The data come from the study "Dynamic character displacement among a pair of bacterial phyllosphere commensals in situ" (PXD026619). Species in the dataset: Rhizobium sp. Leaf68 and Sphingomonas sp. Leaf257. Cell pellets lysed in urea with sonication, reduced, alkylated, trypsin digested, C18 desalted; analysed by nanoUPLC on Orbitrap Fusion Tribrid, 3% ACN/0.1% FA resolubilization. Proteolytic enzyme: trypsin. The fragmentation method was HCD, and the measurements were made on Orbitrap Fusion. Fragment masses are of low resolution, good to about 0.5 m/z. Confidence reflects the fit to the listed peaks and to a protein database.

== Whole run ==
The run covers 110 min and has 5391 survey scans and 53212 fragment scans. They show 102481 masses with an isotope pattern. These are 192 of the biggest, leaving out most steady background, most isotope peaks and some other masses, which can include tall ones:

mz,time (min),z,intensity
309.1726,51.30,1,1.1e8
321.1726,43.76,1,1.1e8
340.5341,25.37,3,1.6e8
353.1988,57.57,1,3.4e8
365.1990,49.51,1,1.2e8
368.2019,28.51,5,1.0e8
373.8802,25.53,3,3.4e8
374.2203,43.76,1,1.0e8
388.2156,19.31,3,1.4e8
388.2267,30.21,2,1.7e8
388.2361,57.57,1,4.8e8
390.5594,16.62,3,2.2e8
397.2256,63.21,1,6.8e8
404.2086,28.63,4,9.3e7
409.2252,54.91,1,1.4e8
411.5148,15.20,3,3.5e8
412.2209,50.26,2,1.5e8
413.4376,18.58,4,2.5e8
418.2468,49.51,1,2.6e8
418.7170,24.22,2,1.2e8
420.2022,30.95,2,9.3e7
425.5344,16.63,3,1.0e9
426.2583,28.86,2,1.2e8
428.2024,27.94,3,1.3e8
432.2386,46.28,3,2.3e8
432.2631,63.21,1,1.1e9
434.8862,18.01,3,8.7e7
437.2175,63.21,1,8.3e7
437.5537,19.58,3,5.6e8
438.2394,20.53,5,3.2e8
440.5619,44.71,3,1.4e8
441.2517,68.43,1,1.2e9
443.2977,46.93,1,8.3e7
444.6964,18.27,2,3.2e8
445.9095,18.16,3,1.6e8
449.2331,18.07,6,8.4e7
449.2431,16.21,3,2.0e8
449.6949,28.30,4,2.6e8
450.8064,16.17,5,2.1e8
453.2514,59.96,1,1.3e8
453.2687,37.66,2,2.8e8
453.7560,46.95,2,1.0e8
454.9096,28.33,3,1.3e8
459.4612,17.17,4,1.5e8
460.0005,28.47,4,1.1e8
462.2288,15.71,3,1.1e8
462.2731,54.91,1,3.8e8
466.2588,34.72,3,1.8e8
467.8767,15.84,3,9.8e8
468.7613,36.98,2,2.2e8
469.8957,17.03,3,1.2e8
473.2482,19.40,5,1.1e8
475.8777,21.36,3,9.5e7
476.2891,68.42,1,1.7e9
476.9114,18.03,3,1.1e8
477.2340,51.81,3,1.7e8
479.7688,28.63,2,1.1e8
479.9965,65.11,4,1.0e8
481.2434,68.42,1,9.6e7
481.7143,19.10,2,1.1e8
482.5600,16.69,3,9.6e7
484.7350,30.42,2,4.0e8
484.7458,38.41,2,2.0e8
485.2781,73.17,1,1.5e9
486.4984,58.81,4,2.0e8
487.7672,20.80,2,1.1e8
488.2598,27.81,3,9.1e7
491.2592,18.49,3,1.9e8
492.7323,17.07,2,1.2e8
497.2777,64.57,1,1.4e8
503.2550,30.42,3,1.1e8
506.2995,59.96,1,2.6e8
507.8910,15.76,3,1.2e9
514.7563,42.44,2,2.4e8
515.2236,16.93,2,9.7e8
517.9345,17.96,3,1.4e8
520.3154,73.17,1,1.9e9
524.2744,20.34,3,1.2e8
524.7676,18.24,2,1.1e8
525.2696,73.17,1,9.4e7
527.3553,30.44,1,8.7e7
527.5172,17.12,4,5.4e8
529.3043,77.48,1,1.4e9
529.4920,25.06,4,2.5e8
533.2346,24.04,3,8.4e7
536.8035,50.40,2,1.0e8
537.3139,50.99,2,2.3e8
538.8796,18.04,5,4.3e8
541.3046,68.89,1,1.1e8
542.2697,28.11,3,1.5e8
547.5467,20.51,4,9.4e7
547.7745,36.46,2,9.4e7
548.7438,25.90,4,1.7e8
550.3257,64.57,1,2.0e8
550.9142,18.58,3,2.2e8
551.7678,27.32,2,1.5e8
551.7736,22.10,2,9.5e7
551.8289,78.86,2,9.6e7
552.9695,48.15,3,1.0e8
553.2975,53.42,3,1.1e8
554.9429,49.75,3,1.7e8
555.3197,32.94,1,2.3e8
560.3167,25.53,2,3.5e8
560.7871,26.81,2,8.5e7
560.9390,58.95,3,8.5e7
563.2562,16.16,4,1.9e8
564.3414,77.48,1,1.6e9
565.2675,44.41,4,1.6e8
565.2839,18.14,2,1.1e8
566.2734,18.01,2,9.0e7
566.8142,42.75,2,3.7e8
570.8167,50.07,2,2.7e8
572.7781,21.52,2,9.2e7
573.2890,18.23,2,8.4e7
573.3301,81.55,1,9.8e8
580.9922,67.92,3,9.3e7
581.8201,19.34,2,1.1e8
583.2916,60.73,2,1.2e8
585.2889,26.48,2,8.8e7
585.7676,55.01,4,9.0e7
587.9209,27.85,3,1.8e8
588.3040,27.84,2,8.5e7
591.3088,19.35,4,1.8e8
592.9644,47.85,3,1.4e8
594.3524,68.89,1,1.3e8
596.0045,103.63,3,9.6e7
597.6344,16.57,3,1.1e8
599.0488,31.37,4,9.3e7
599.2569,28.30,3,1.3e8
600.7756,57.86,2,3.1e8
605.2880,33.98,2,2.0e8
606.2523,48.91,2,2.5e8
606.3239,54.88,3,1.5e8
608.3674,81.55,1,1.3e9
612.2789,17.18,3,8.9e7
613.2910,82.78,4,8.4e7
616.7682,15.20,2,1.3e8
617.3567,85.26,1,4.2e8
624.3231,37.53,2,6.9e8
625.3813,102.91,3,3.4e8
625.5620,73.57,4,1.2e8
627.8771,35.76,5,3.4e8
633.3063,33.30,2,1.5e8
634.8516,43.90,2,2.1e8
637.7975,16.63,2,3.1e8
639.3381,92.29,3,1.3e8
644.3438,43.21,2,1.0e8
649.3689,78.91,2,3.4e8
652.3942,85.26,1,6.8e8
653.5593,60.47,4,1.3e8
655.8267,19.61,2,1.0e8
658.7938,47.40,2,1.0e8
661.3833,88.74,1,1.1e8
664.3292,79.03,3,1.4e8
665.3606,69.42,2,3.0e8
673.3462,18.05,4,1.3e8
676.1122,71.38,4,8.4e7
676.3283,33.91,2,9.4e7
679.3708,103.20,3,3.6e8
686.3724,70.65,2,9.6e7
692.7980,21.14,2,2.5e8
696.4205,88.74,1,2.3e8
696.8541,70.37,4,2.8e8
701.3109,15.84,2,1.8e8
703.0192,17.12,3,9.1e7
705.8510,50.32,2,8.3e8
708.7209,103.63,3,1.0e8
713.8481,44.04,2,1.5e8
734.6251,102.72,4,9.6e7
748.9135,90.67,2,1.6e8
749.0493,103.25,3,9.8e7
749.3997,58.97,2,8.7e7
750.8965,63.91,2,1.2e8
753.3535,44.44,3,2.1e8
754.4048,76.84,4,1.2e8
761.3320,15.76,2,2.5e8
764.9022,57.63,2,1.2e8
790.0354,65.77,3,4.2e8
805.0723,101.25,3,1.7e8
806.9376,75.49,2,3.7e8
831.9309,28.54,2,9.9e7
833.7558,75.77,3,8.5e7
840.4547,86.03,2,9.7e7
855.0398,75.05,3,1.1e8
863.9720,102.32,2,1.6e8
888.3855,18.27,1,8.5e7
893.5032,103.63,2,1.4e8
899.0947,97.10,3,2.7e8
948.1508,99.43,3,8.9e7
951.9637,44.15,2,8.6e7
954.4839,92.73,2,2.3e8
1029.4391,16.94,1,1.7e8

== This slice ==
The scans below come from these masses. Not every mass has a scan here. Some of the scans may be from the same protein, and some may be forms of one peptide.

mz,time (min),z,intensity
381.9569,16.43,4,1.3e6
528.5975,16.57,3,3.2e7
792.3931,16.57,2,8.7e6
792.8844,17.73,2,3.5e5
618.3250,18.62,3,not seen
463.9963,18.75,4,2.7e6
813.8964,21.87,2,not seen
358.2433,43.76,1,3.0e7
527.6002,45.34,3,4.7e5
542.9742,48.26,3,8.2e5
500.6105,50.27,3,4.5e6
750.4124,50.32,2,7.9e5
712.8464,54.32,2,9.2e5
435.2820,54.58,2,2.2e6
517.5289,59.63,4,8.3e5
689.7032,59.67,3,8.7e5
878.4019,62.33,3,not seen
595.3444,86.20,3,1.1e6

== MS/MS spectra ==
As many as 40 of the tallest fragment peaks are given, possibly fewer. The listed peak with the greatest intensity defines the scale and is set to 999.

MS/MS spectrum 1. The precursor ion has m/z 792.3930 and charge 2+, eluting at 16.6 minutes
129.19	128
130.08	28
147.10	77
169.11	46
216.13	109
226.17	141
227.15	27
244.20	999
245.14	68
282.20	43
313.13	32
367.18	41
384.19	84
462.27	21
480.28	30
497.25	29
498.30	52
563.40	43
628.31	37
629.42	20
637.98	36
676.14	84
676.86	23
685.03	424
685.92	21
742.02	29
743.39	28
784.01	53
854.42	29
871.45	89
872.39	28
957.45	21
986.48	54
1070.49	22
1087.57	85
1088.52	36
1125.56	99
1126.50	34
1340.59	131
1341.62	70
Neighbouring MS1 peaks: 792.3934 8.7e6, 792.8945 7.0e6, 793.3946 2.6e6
Candidate peptides:
* TNPALTDQNNRDPK - very high
Peak identities: {"y2": 244.20, "y12++": 685.03, "y2-H2O": 226.17, "b12": 1340.59, "y1-H2O": 129.19, "b2": 216.13, "y7": 871.45, "y9": 1087.57, "y12-H2O++": 676.14, "b4": 384.19, "y1": 147.10, "b12 isotope": 1341.62, "y8": 986.48, "y4-NH3": 498.30, "b4-NH3": 367.18, "y9 isotope": 1088.52, "b3": 313.13, "b5-NH3": 480.28, "y13++": 742.02, "y7-NH3": 854.42, "y6": 743.39, "y7 isotope": 872.39, "y9-NH3": 1070.49}

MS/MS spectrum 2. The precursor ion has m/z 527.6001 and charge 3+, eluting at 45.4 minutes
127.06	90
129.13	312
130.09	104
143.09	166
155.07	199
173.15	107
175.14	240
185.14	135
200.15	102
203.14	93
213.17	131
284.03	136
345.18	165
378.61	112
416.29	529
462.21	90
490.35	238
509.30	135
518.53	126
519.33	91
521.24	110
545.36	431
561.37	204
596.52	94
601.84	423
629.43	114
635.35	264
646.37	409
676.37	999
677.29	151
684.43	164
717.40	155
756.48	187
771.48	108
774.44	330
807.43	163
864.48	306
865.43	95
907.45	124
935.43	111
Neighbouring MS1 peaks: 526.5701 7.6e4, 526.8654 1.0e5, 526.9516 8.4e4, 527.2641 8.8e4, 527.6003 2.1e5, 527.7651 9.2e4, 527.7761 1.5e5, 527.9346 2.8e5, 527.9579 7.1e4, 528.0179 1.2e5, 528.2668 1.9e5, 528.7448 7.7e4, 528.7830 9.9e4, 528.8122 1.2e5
Candidate peptides:
* RGYIADMGATEAAVR - very high
Peak identities: {"b6": 676.37, "y4": 416.29, "y5": 545.36, "y6": 646.37, "y8": 774.44, "a1": 129.13, "b8": 864.48, "y1": 175.14, "b4": 490.35, "b5": 561.37, "y8-H2O": 756.48, "y3": 345.18, "y13++": 684.43, "b7": 807.43, "y7": 717.40, "b6 isotope": 677.29, "b9": 935.43, "y3++": 173.15, "b8 isotope": 865.43}

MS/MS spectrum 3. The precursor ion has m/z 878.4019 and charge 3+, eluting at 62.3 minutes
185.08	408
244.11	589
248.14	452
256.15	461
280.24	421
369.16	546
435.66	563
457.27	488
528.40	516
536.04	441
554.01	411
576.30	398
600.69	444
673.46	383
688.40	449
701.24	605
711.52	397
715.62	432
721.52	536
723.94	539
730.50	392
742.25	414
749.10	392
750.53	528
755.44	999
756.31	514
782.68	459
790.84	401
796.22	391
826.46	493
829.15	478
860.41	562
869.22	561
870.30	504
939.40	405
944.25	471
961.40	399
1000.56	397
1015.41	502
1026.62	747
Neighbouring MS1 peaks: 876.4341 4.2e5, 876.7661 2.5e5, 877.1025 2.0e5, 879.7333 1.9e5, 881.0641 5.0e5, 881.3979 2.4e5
Candidate peptides:
* DNHDM[+15.9949]LQVTPISAEDGGDTMQITK isolated at M+1 - very low
* DNHDM[+15.9949]IQVTPISAEDGGDTMQITK isolated at M+1 - very low
The sequence fits with Ile and with Leu.
Peak identities, taking the likeliest candidate: {"b7++": 435.66, "y6": 721.52, "y2": 248.14, "b6": 742.25}

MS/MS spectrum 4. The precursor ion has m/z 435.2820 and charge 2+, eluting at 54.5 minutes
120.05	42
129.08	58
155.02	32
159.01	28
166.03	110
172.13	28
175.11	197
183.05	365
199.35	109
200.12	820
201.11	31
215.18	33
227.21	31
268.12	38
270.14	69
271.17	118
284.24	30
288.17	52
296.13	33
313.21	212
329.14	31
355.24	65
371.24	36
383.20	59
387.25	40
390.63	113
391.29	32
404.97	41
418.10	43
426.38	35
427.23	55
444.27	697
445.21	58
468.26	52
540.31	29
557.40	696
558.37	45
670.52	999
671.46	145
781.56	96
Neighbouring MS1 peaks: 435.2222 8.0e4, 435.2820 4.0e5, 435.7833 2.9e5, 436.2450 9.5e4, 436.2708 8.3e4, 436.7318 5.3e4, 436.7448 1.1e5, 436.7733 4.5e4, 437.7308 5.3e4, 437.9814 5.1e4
Candidate peptides:
* AQLIGVIR - very high
Peak identities: {"y6": 670.52, "b2": 200.12, "y4": 444.27, "y5": 557.40, "b2-NH3": 183.05, "b3": 313.21, "y1": 175.11, "y6 isotope": 671.46, "y2-NH3": 271.17, "y7-NH3": 781.56, "y4 isotope": 445.21, "y2": 288.17, "y5 isotope": 558.37, "y3": 387.25, "b3-NH3": 296.13, "y5-NH3": 540.31, "a2": 172.13}

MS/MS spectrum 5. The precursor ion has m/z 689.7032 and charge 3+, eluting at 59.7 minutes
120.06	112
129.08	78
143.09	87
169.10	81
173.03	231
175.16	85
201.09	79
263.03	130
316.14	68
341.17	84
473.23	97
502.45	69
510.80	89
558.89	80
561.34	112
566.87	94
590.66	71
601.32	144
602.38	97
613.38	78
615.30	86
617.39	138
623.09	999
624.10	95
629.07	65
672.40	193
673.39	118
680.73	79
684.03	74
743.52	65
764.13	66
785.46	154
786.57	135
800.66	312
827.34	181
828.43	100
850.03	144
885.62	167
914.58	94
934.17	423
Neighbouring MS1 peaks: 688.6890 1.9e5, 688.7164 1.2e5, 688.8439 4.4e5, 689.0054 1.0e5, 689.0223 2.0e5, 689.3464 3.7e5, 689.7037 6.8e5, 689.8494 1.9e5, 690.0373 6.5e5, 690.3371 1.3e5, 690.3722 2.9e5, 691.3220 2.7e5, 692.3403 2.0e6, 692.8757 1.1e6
Candidate peptides:
* SIPAVNQTVHRPSGMGLFR - very high
Peak identities: {"y5 or y17+++": 623.09, "y17++": 934.17, "y14++": 800.66, "a2": 173.03, "y16++": 885.62, "y15++": 850.03, "immonium F": 120.06, "y9++": 510.80, "y1": 175.16, "b2": 201.09, "p-H2O+++": 684.03, "y16+++": 590.66, "y11++": 629.07, "y13++": 743.52}

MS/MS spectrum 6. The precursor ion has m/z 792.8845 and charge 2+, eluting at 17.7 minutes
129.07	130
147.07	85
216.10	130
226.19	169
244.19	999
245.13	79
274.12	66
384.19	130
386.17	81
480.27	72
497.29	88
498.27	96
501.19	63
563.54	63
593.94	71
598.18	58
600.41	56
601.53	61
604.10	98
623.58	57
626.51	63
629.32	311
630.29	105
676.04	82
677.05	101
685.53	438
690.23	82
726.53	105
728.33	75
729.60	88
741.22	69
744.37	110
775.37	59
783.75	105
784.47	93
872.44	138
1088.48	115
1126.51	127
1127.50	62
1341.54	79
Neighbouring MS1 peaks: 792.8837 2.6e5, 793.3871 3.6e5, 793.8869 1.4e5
Compared with scan 1, the neutral mass is about 0.98 Da heavier. Recurring here: that scan's b2, b4, y1, y2 and y12++.
Candidate peptides:
* TNPALTDQN[+0.9840]NRDPK - moderate
* TNPALTDQNN[+0.9840]RDPK - very low
Localization is not certain.
Peak identities, taking the likeliest candidate: {"y2": 244.19, "y12++": 685.53, "y5": 629.32, "y2-H2O": 226.19, "y7": 872.44, "y1-H2O": 129.07, "b4": 384.19, "b2": 216.10, "y9": 1088.48, "y6": 744.37, "y5 isotope": 630.29, "p-H2O++": 783.75, "y4-NH3": 498.27, "b5": 497.29, "y1": 147.07, "b12": 1341.54, "b5-NH3": 480.27, "y10++": 601.53, "b6": 598.18}

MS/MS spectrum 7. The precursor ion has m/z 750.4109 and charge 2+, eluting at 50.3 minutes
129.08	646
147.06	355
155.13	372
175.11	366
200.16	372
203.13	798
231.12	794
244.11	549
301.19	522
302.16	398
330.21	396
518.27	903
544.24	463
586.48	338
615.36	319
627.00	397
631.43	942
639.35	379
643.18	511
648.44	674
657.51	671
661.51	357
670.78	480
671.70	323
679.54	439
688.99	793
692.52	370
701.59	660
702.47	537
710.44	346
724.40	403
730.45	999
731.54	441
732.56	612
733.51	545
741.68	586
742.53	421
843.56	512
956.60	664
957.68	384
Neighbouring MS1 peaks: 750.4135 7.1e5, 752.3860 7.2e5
Candidate peptides:
* KGDGGELIVLGTGQR - very high
Peak identities: {"y7": 730.45, "y6": 631.43, "y5": 518.27, "y9": 956.60, "p-H2O++": 741.68, "b3": 301.19, "y8": 843.56, "b6": 544.24, "y7 isotope": 731.54, "y9 isotope": 957.68, "b7-H2O": 639.35, "y1": 175.11}

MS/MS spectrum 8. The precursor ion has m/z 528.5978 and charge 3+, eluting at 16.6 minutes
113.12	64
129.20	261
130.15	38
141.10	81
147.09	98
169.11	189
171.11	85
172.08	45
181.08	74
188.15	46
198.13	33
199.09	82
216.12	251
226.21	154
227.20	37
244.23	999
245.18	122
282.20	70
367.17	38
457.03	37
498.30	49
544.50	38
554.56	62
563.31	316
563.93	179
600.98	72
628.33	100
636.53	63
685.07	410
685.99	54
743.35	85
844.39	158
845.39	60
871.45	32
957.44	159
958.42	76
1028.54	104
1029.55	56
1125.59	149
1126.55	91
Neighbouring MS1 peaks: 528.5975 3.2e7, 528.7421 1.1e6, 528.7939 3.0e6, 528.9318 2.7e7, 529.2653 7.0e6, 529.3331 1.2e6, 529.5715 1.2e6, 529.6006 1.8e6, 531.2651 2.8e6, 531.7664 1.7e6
The same neutral mass as scan 1, in a different charge state and at about the same time. The peaks in common include that scan's b2, y1, y2, y6, y7 and y12++.
Candidate peptides:
* TNPALTDQNNRDPK - very high
Peak identities: {"y2": 244.23, "y12++": 685.07, "y1-H2O": 129.20, "b2": 216.12, "y2-H2O": 226.21, "y1": 147.09, "y6": 743.35, "b2-NH3": 199.09, "y10++": 600.98, "y11++": 636.53, "y4-NH3": 498.30, "a2": 188.15, "y9++": 544.50, "b4-NH3": 367.17, "y12+++": 457.03, "b2-H2O": 198.13, "y7": 871.45}

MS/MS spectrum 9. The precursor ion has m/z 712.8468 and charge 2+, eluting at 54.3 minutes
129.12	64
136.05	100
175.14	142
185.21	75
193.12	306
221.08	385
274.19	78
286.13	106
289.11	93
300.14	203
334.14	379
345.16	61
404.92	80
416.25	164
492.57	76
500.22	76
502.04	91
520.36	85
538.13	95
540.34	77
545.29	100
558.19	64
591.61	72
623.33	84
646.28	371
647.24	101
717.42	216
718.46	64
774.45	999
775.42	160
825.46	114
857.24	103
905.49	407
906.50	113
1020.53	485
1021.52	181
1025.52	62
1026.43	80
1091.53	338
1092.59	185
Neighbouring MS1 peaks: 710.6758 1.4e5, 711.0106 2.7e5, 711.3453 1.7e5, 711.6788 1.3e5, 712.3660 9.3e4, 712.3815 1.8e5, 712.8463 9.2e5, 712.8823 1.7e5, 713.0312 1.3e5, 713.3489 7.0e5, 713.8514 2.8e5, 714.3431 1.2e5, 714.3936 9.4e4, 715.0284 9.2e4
Against scan 2, the neutral mass is about 156.10 Da lighter. The peaks in common include scan 2's y1, y3, y4, y5, y6, y7 and y8. Shifted by that mass: that scan's b4 to 334.14 (b3 here), b6 to 520.36 (b5 here).
Candidate peptides:
* GYIADMGATEAAVR - very high
Peak identities: {"y8": 774.45, "y10": 1020.53, "y9": 905.49, "b2": 221.08, "b3": 334.14, "y6": 646.28, "y11": 1091.53, "a2": 193.12, "y7": 717.42, "y11 isotope": 1092.59, "y10 isotope": 1021.52, "y4": 416.25, "y8 isotope": 775.42, "y1": 175.14, "y9 isotope": 906.50, "y6 isotope": 647.24, "immonium Y": 136.05, "y5": 545.29, "b5": 520.36, "a6": 623.33, "y2": 274.19, "y7 isotope": 718.46, "y3": 345.16}

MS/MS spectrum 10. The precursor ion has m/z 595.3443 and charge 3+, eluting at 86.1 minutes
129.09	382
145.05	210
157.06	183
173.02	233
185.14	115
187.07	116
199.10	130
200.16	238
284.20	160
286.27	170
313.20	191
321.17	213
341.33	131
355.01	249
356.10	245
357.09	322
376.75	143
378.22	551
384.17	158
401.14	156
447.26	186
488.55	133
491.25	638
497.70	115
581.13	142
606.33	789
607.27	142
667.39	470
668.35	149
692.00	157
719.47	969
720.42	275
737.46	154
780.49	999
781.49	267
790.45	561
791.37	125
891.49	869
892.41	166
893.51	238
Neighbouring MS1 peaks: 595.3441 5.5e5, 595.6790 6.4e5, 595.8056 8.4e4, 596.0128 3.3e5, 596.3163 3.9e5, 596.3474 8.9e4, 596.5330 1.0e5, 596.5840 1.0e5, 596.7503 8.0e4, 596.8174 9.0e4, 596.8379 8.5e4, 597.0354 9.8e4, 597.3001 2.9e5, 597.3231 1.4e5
Candidate peptides:
* AKIAPEGLITALDIGSSK - very high
Peak identities: {"b8": 780.49, "y7": 719.47, "y9": 891.49, "y6": 606.33, "y5": 491.25, "y8": 790.45, "y4": 378.22, "b7": 667.39, "y1-H2O": 129.09, "y7 isotope": 720.42, "b8 isotope": 781.49, "b2": 200.16, "b9": 893.51, "y3": 321.17, "b3": 313.20, "b9++": 447.26, "b3++": 157.06, "y9 isotope": 892.41, "b4": 384.17, "y14-H2O++": 692.00, "b7 isotope": 668.35, "y6 isotope": 607.27, "y8 isotope": 791.37, "b10++": 497.70}

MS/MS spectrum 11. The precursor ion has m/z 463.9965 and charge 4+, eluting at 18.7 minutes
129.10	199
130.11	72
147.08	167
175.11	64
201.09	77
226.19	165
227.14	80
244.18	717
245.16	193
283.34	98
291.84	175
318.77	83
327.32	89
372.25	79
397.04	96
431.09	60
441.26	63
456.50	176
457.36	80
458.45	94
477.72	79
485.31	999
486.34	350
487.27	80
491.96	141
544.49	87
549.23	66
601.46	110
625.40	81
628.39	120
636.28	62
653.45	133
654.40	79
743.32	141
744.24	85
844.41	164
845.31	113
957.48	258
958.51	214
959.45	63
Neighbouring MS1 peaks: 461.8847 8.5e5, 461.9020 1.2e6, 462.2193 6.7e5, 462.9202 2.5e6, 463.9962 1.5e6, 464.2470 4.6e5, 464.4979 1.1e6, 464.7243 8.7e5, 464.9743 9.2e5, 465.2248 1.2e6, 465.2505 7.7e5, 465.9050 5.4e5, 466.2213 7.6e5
Compared with scan 8, the neutral mass is about 269.19 Da heavier. The peaks in common include scan 8's y1, y2, y6 and y9++. Moved by the same mass: that scan's b2 to 485.31 (b4 here).
Candidate peptides:
* LRTNPALTDQNNRDPK - very high
Peak identities: {"b4": 485.31, "y2": 244.18, "b4 isotope": 486.34, "y1-H2O": 129.10, "b5++": 291.84, "y1": 147.08, "y2-H2O": 226.19, "y6": 743.32, "b9++": 491.96, "b6": 653.45, "b6++": 327.32, "y9++": 544.49, "y6 isotope": 744.24, "a6": 625.40, "y6++": 372.25}

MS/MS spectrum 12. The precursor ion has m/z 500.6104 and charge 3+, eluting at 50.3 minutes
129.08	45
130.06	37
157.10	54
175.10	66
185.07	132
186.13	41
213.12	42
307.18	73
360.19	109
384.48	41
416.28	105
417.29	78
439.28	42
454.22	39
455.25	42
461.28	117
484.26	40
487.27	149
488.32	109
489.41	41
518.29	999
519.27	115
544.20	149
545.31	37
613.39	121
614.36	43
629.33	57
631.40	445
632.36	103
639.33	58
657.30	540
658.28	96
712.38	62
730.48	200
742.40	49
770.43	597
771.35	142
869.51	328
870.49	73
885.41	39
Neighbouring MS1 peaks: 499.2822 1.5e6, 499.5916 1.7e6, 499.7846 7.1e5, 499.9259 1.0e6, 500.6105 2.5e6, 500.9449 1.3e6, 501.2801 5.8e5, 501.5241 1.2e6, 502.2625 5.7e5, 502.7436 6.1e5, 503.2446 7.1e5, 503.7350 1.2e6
The same neutral mass as scan 7, at another charge and at about the same time. Recurring here: scan 7's b6, y1, y5, y6 and y7.
Candidate peptides:
* KGDGGELIVLGTGQR - very high
Peak identities: {"y5": 518.29, "b8": 770.43, "b7": 657.30, "y6": 631.40, "b9": 869.51, "y7": 730.48, "b6": 544.20, "b8 isotope": 771.35, "y6-H2O": 613.39, "y4": 461.28, "y5 isotope": 519.27, "y3": 360.19, "y6 isotope": 632.36, "b7 isotope": 658.28, "b9 isotope": 870.49, "y1": 175.10, "b7-H2O": 639.33, "y1-H2O": 157.10, "b6 isotope": 545.31}

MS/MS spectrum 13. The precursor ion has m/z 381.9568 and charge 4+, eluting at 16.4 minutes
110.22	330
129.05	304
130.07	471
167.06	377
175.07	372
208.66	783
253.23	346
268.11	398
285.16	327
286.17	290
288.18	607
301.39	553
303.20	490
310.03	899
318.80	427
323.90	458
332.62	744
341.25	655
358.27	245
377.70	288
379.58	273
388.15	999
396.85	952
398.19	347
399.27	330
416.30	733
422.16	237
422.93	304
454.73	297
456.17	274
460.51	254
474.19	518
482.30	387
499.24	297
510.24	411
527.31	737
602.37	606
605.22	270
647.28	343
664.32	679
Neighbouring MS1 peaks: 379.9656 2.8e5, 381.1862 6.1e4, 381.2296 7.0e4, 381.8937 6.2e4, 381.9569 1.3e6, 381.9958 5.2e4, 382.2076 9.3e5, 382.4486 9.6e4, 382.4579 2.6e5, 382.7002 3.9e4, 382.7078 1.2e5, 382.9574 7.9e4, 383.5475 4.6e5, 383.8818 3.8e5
Candidate peptides:
* QRLEHQMGEIRK - very high
Peak identities: {"b6++": 396.85, "b4": 527.31, "y3": 416.30, "b5": 664.32, "y5": 602.37, "y2": 303.20, "b3 or y3-H2O": 398.19, "b2": 285.16, "y1-H2O": 129.05, "p-H2O++++": 377.70, "b11+++ or y11-H2O+++": 460.51, "y6-H2O++": 358.27, "y7-H2O++": 422.16}

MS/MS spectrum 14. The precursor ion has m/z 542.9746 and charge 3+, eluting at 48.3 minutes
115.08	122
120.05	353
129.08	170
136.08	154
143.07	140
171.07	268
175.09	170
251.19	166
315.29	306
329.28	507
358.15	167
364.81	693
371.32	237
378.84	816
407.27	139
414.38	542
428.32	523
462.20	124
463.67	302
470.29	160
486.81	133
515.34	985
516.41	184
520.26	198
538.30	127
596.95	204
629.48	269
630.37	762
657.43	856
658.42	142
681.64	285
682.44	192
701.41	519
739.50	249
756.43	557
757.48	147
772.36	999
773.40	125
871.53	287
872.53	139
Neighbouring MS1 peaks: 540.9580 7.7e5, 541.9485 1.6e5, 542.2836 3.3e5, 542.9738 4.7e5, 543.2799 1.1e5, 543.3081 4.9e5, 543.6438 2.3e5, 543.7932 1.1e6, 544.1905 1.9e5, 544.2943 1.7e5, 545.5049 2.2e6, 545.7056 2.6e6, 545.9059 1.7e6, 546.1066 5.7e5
Candidate peptides:
* LGVHIHVVAADGSPVR - very high
Peak identities: {"y8": 772.36, "y5": 515.34, "b6": 657.43, "b7++": 378.84, "y6": 630.37, "b7": 756.43, "b8++": 428.32, "y7": 701.41, "b6++": 329.28, "b9++": 463.67, "y9": 871.53, "b2": 171.07, "y3": 371.32, "b5": 520.26, "y5 isotope": 516.41, "y1": 175.09, "b6 isotope": 658.42, "a2": 143.07, "b4": 407.27, "y9 isotope": 872.53, "y8 isotope": 773.40}

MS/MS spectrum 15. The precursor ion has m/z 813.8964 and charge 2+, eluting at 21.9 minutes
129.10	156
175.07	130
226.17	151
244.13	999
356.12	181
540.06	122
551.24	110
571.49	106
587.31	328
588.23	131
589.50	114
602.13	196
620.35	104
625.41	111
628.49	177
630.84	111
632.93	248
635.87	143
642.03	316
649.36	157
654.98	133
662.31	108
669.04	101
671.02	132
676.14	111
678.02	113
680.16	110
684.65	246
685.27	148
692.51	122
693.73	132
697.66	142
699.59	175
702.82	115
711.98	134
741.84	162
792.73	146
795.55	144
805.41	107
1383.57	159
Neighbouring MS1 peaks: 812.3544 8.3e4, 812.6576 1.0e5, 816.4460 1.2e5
Candidate peptides:
* [+43.0058]-TNPALTDQNNRDPK - low
Peak identities: {"y2": 244.13, "b3": 356.12, "y13++": 741.84, "b12": 1383.57, "y1-H2O": 129.10, "y2-H2O": 226.17, "b5": 540.06, "b12++": 692.51}

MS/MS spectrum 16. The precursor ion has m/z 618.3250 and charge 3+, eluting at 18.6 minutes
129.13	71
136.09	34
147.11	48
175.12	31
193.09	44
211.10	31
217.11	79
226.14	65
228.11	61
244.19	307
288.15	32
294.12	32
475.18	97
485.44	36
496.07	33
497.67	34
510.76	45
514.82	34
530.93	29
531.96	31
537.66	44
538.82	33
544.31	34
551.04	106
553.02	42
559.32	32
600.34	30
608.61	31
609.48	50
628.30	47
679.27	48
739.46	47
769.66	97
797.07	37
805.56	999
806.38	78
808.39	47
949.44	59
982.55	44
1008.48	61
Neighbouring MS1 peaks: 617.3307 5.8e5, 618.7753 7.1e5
The same neutral mass as scan 11, at another charge and at about the same time. Recurring here: that scan's y1, y2 and y9++.
Candidate peptides:
* LRTNPALTDQNNRDPK - very high
Peak identities: {"b14++": 805.56, "y2": 244.19, "y1-H2O": 129.13, "y2-H2O": 226.14, "y1": 147.11, "b9": 982.55, "y9++": 544.31}

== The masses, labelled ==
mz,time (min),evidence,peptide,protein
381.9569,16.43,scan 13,QRLEHQMGEIRK,ftsA
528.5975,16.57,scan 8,TNPALTDQNNRDPK,DUF2147 domain-containing protein (A0A7Y7UP46)
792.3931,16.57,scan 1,TNPALTDQNNRDPK,DUF2147 domain-containing protein (A0A7Y7UP46)
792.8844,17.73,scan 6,TNPALTDQN[+0.9840]NRDPK (site uncertain),DUF2147 domain-containing protein (A0A7Y7UP46)
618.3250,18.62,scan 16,LRTNPALTDQNNRDPK,DUF2147 domain-containing protein (A0A7Y7UP46)
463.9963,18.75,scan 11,LRTNPALTDQNNRDPK,DUF2147 domain-containing protein (A0A7Y7UP46)
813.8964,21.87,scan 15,[+43.0058]-TNPALTDQNNRDPK (only a guess),"DUF2147 domain-containing protein (A0A7Y7UP46), if the peptide is right"
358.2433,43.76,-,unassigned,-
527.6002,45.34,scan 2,RGYIADMGATEAAVR,ftsA
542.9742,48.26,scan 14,LGVHIHVVAADGSPVR,ftsA
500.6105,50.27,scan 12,KGDGGELIVLGTGQR,ftsA
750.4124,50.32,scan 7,KGDGGELIVLGTGQR,ftsA
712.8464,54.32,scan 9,GYIADMGATEAAVR,ftsA
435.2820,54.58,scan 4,AQLIGVIR,ftsA
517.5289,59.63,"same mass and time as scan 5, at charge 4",SIPAVNQTVHRPSGMGLFR,ftsA
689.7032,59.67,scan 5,SIPAVNQTVHRPSGMGLFR,ftsA
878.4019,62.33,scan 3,DNHDM[+15.9949]LQVTPISAEDGGDTMQITK isolated at M+1 (only a guess),"ftsA, if the peptide is right"
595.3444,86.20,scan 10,AKIAPEGLITALDIGSSK,ftsA

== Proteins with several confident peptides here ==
- Scans 1, 6, 8, 11 and 16: 2 peptides of DUF2147 domain-containing protein (HKX05_01780, A0A7Y7UP46, Sphingomonas sanguinis). These scans cover residues 54-69 of its 137 residues. Scan 15 may belong here too.
- Scans 2, 4, 5, 7, 9, 10, 12, 13 and 14: 8 peptides of Cell division protein FtsA (ftsA, A0ABU5LRW8, Sphingomonas sanguinis). These scans cover residues 2-19, 27-41, 48-62, 154-169, 294-313 and 391-409 of its 419 residues. Scan 3 may belong here too.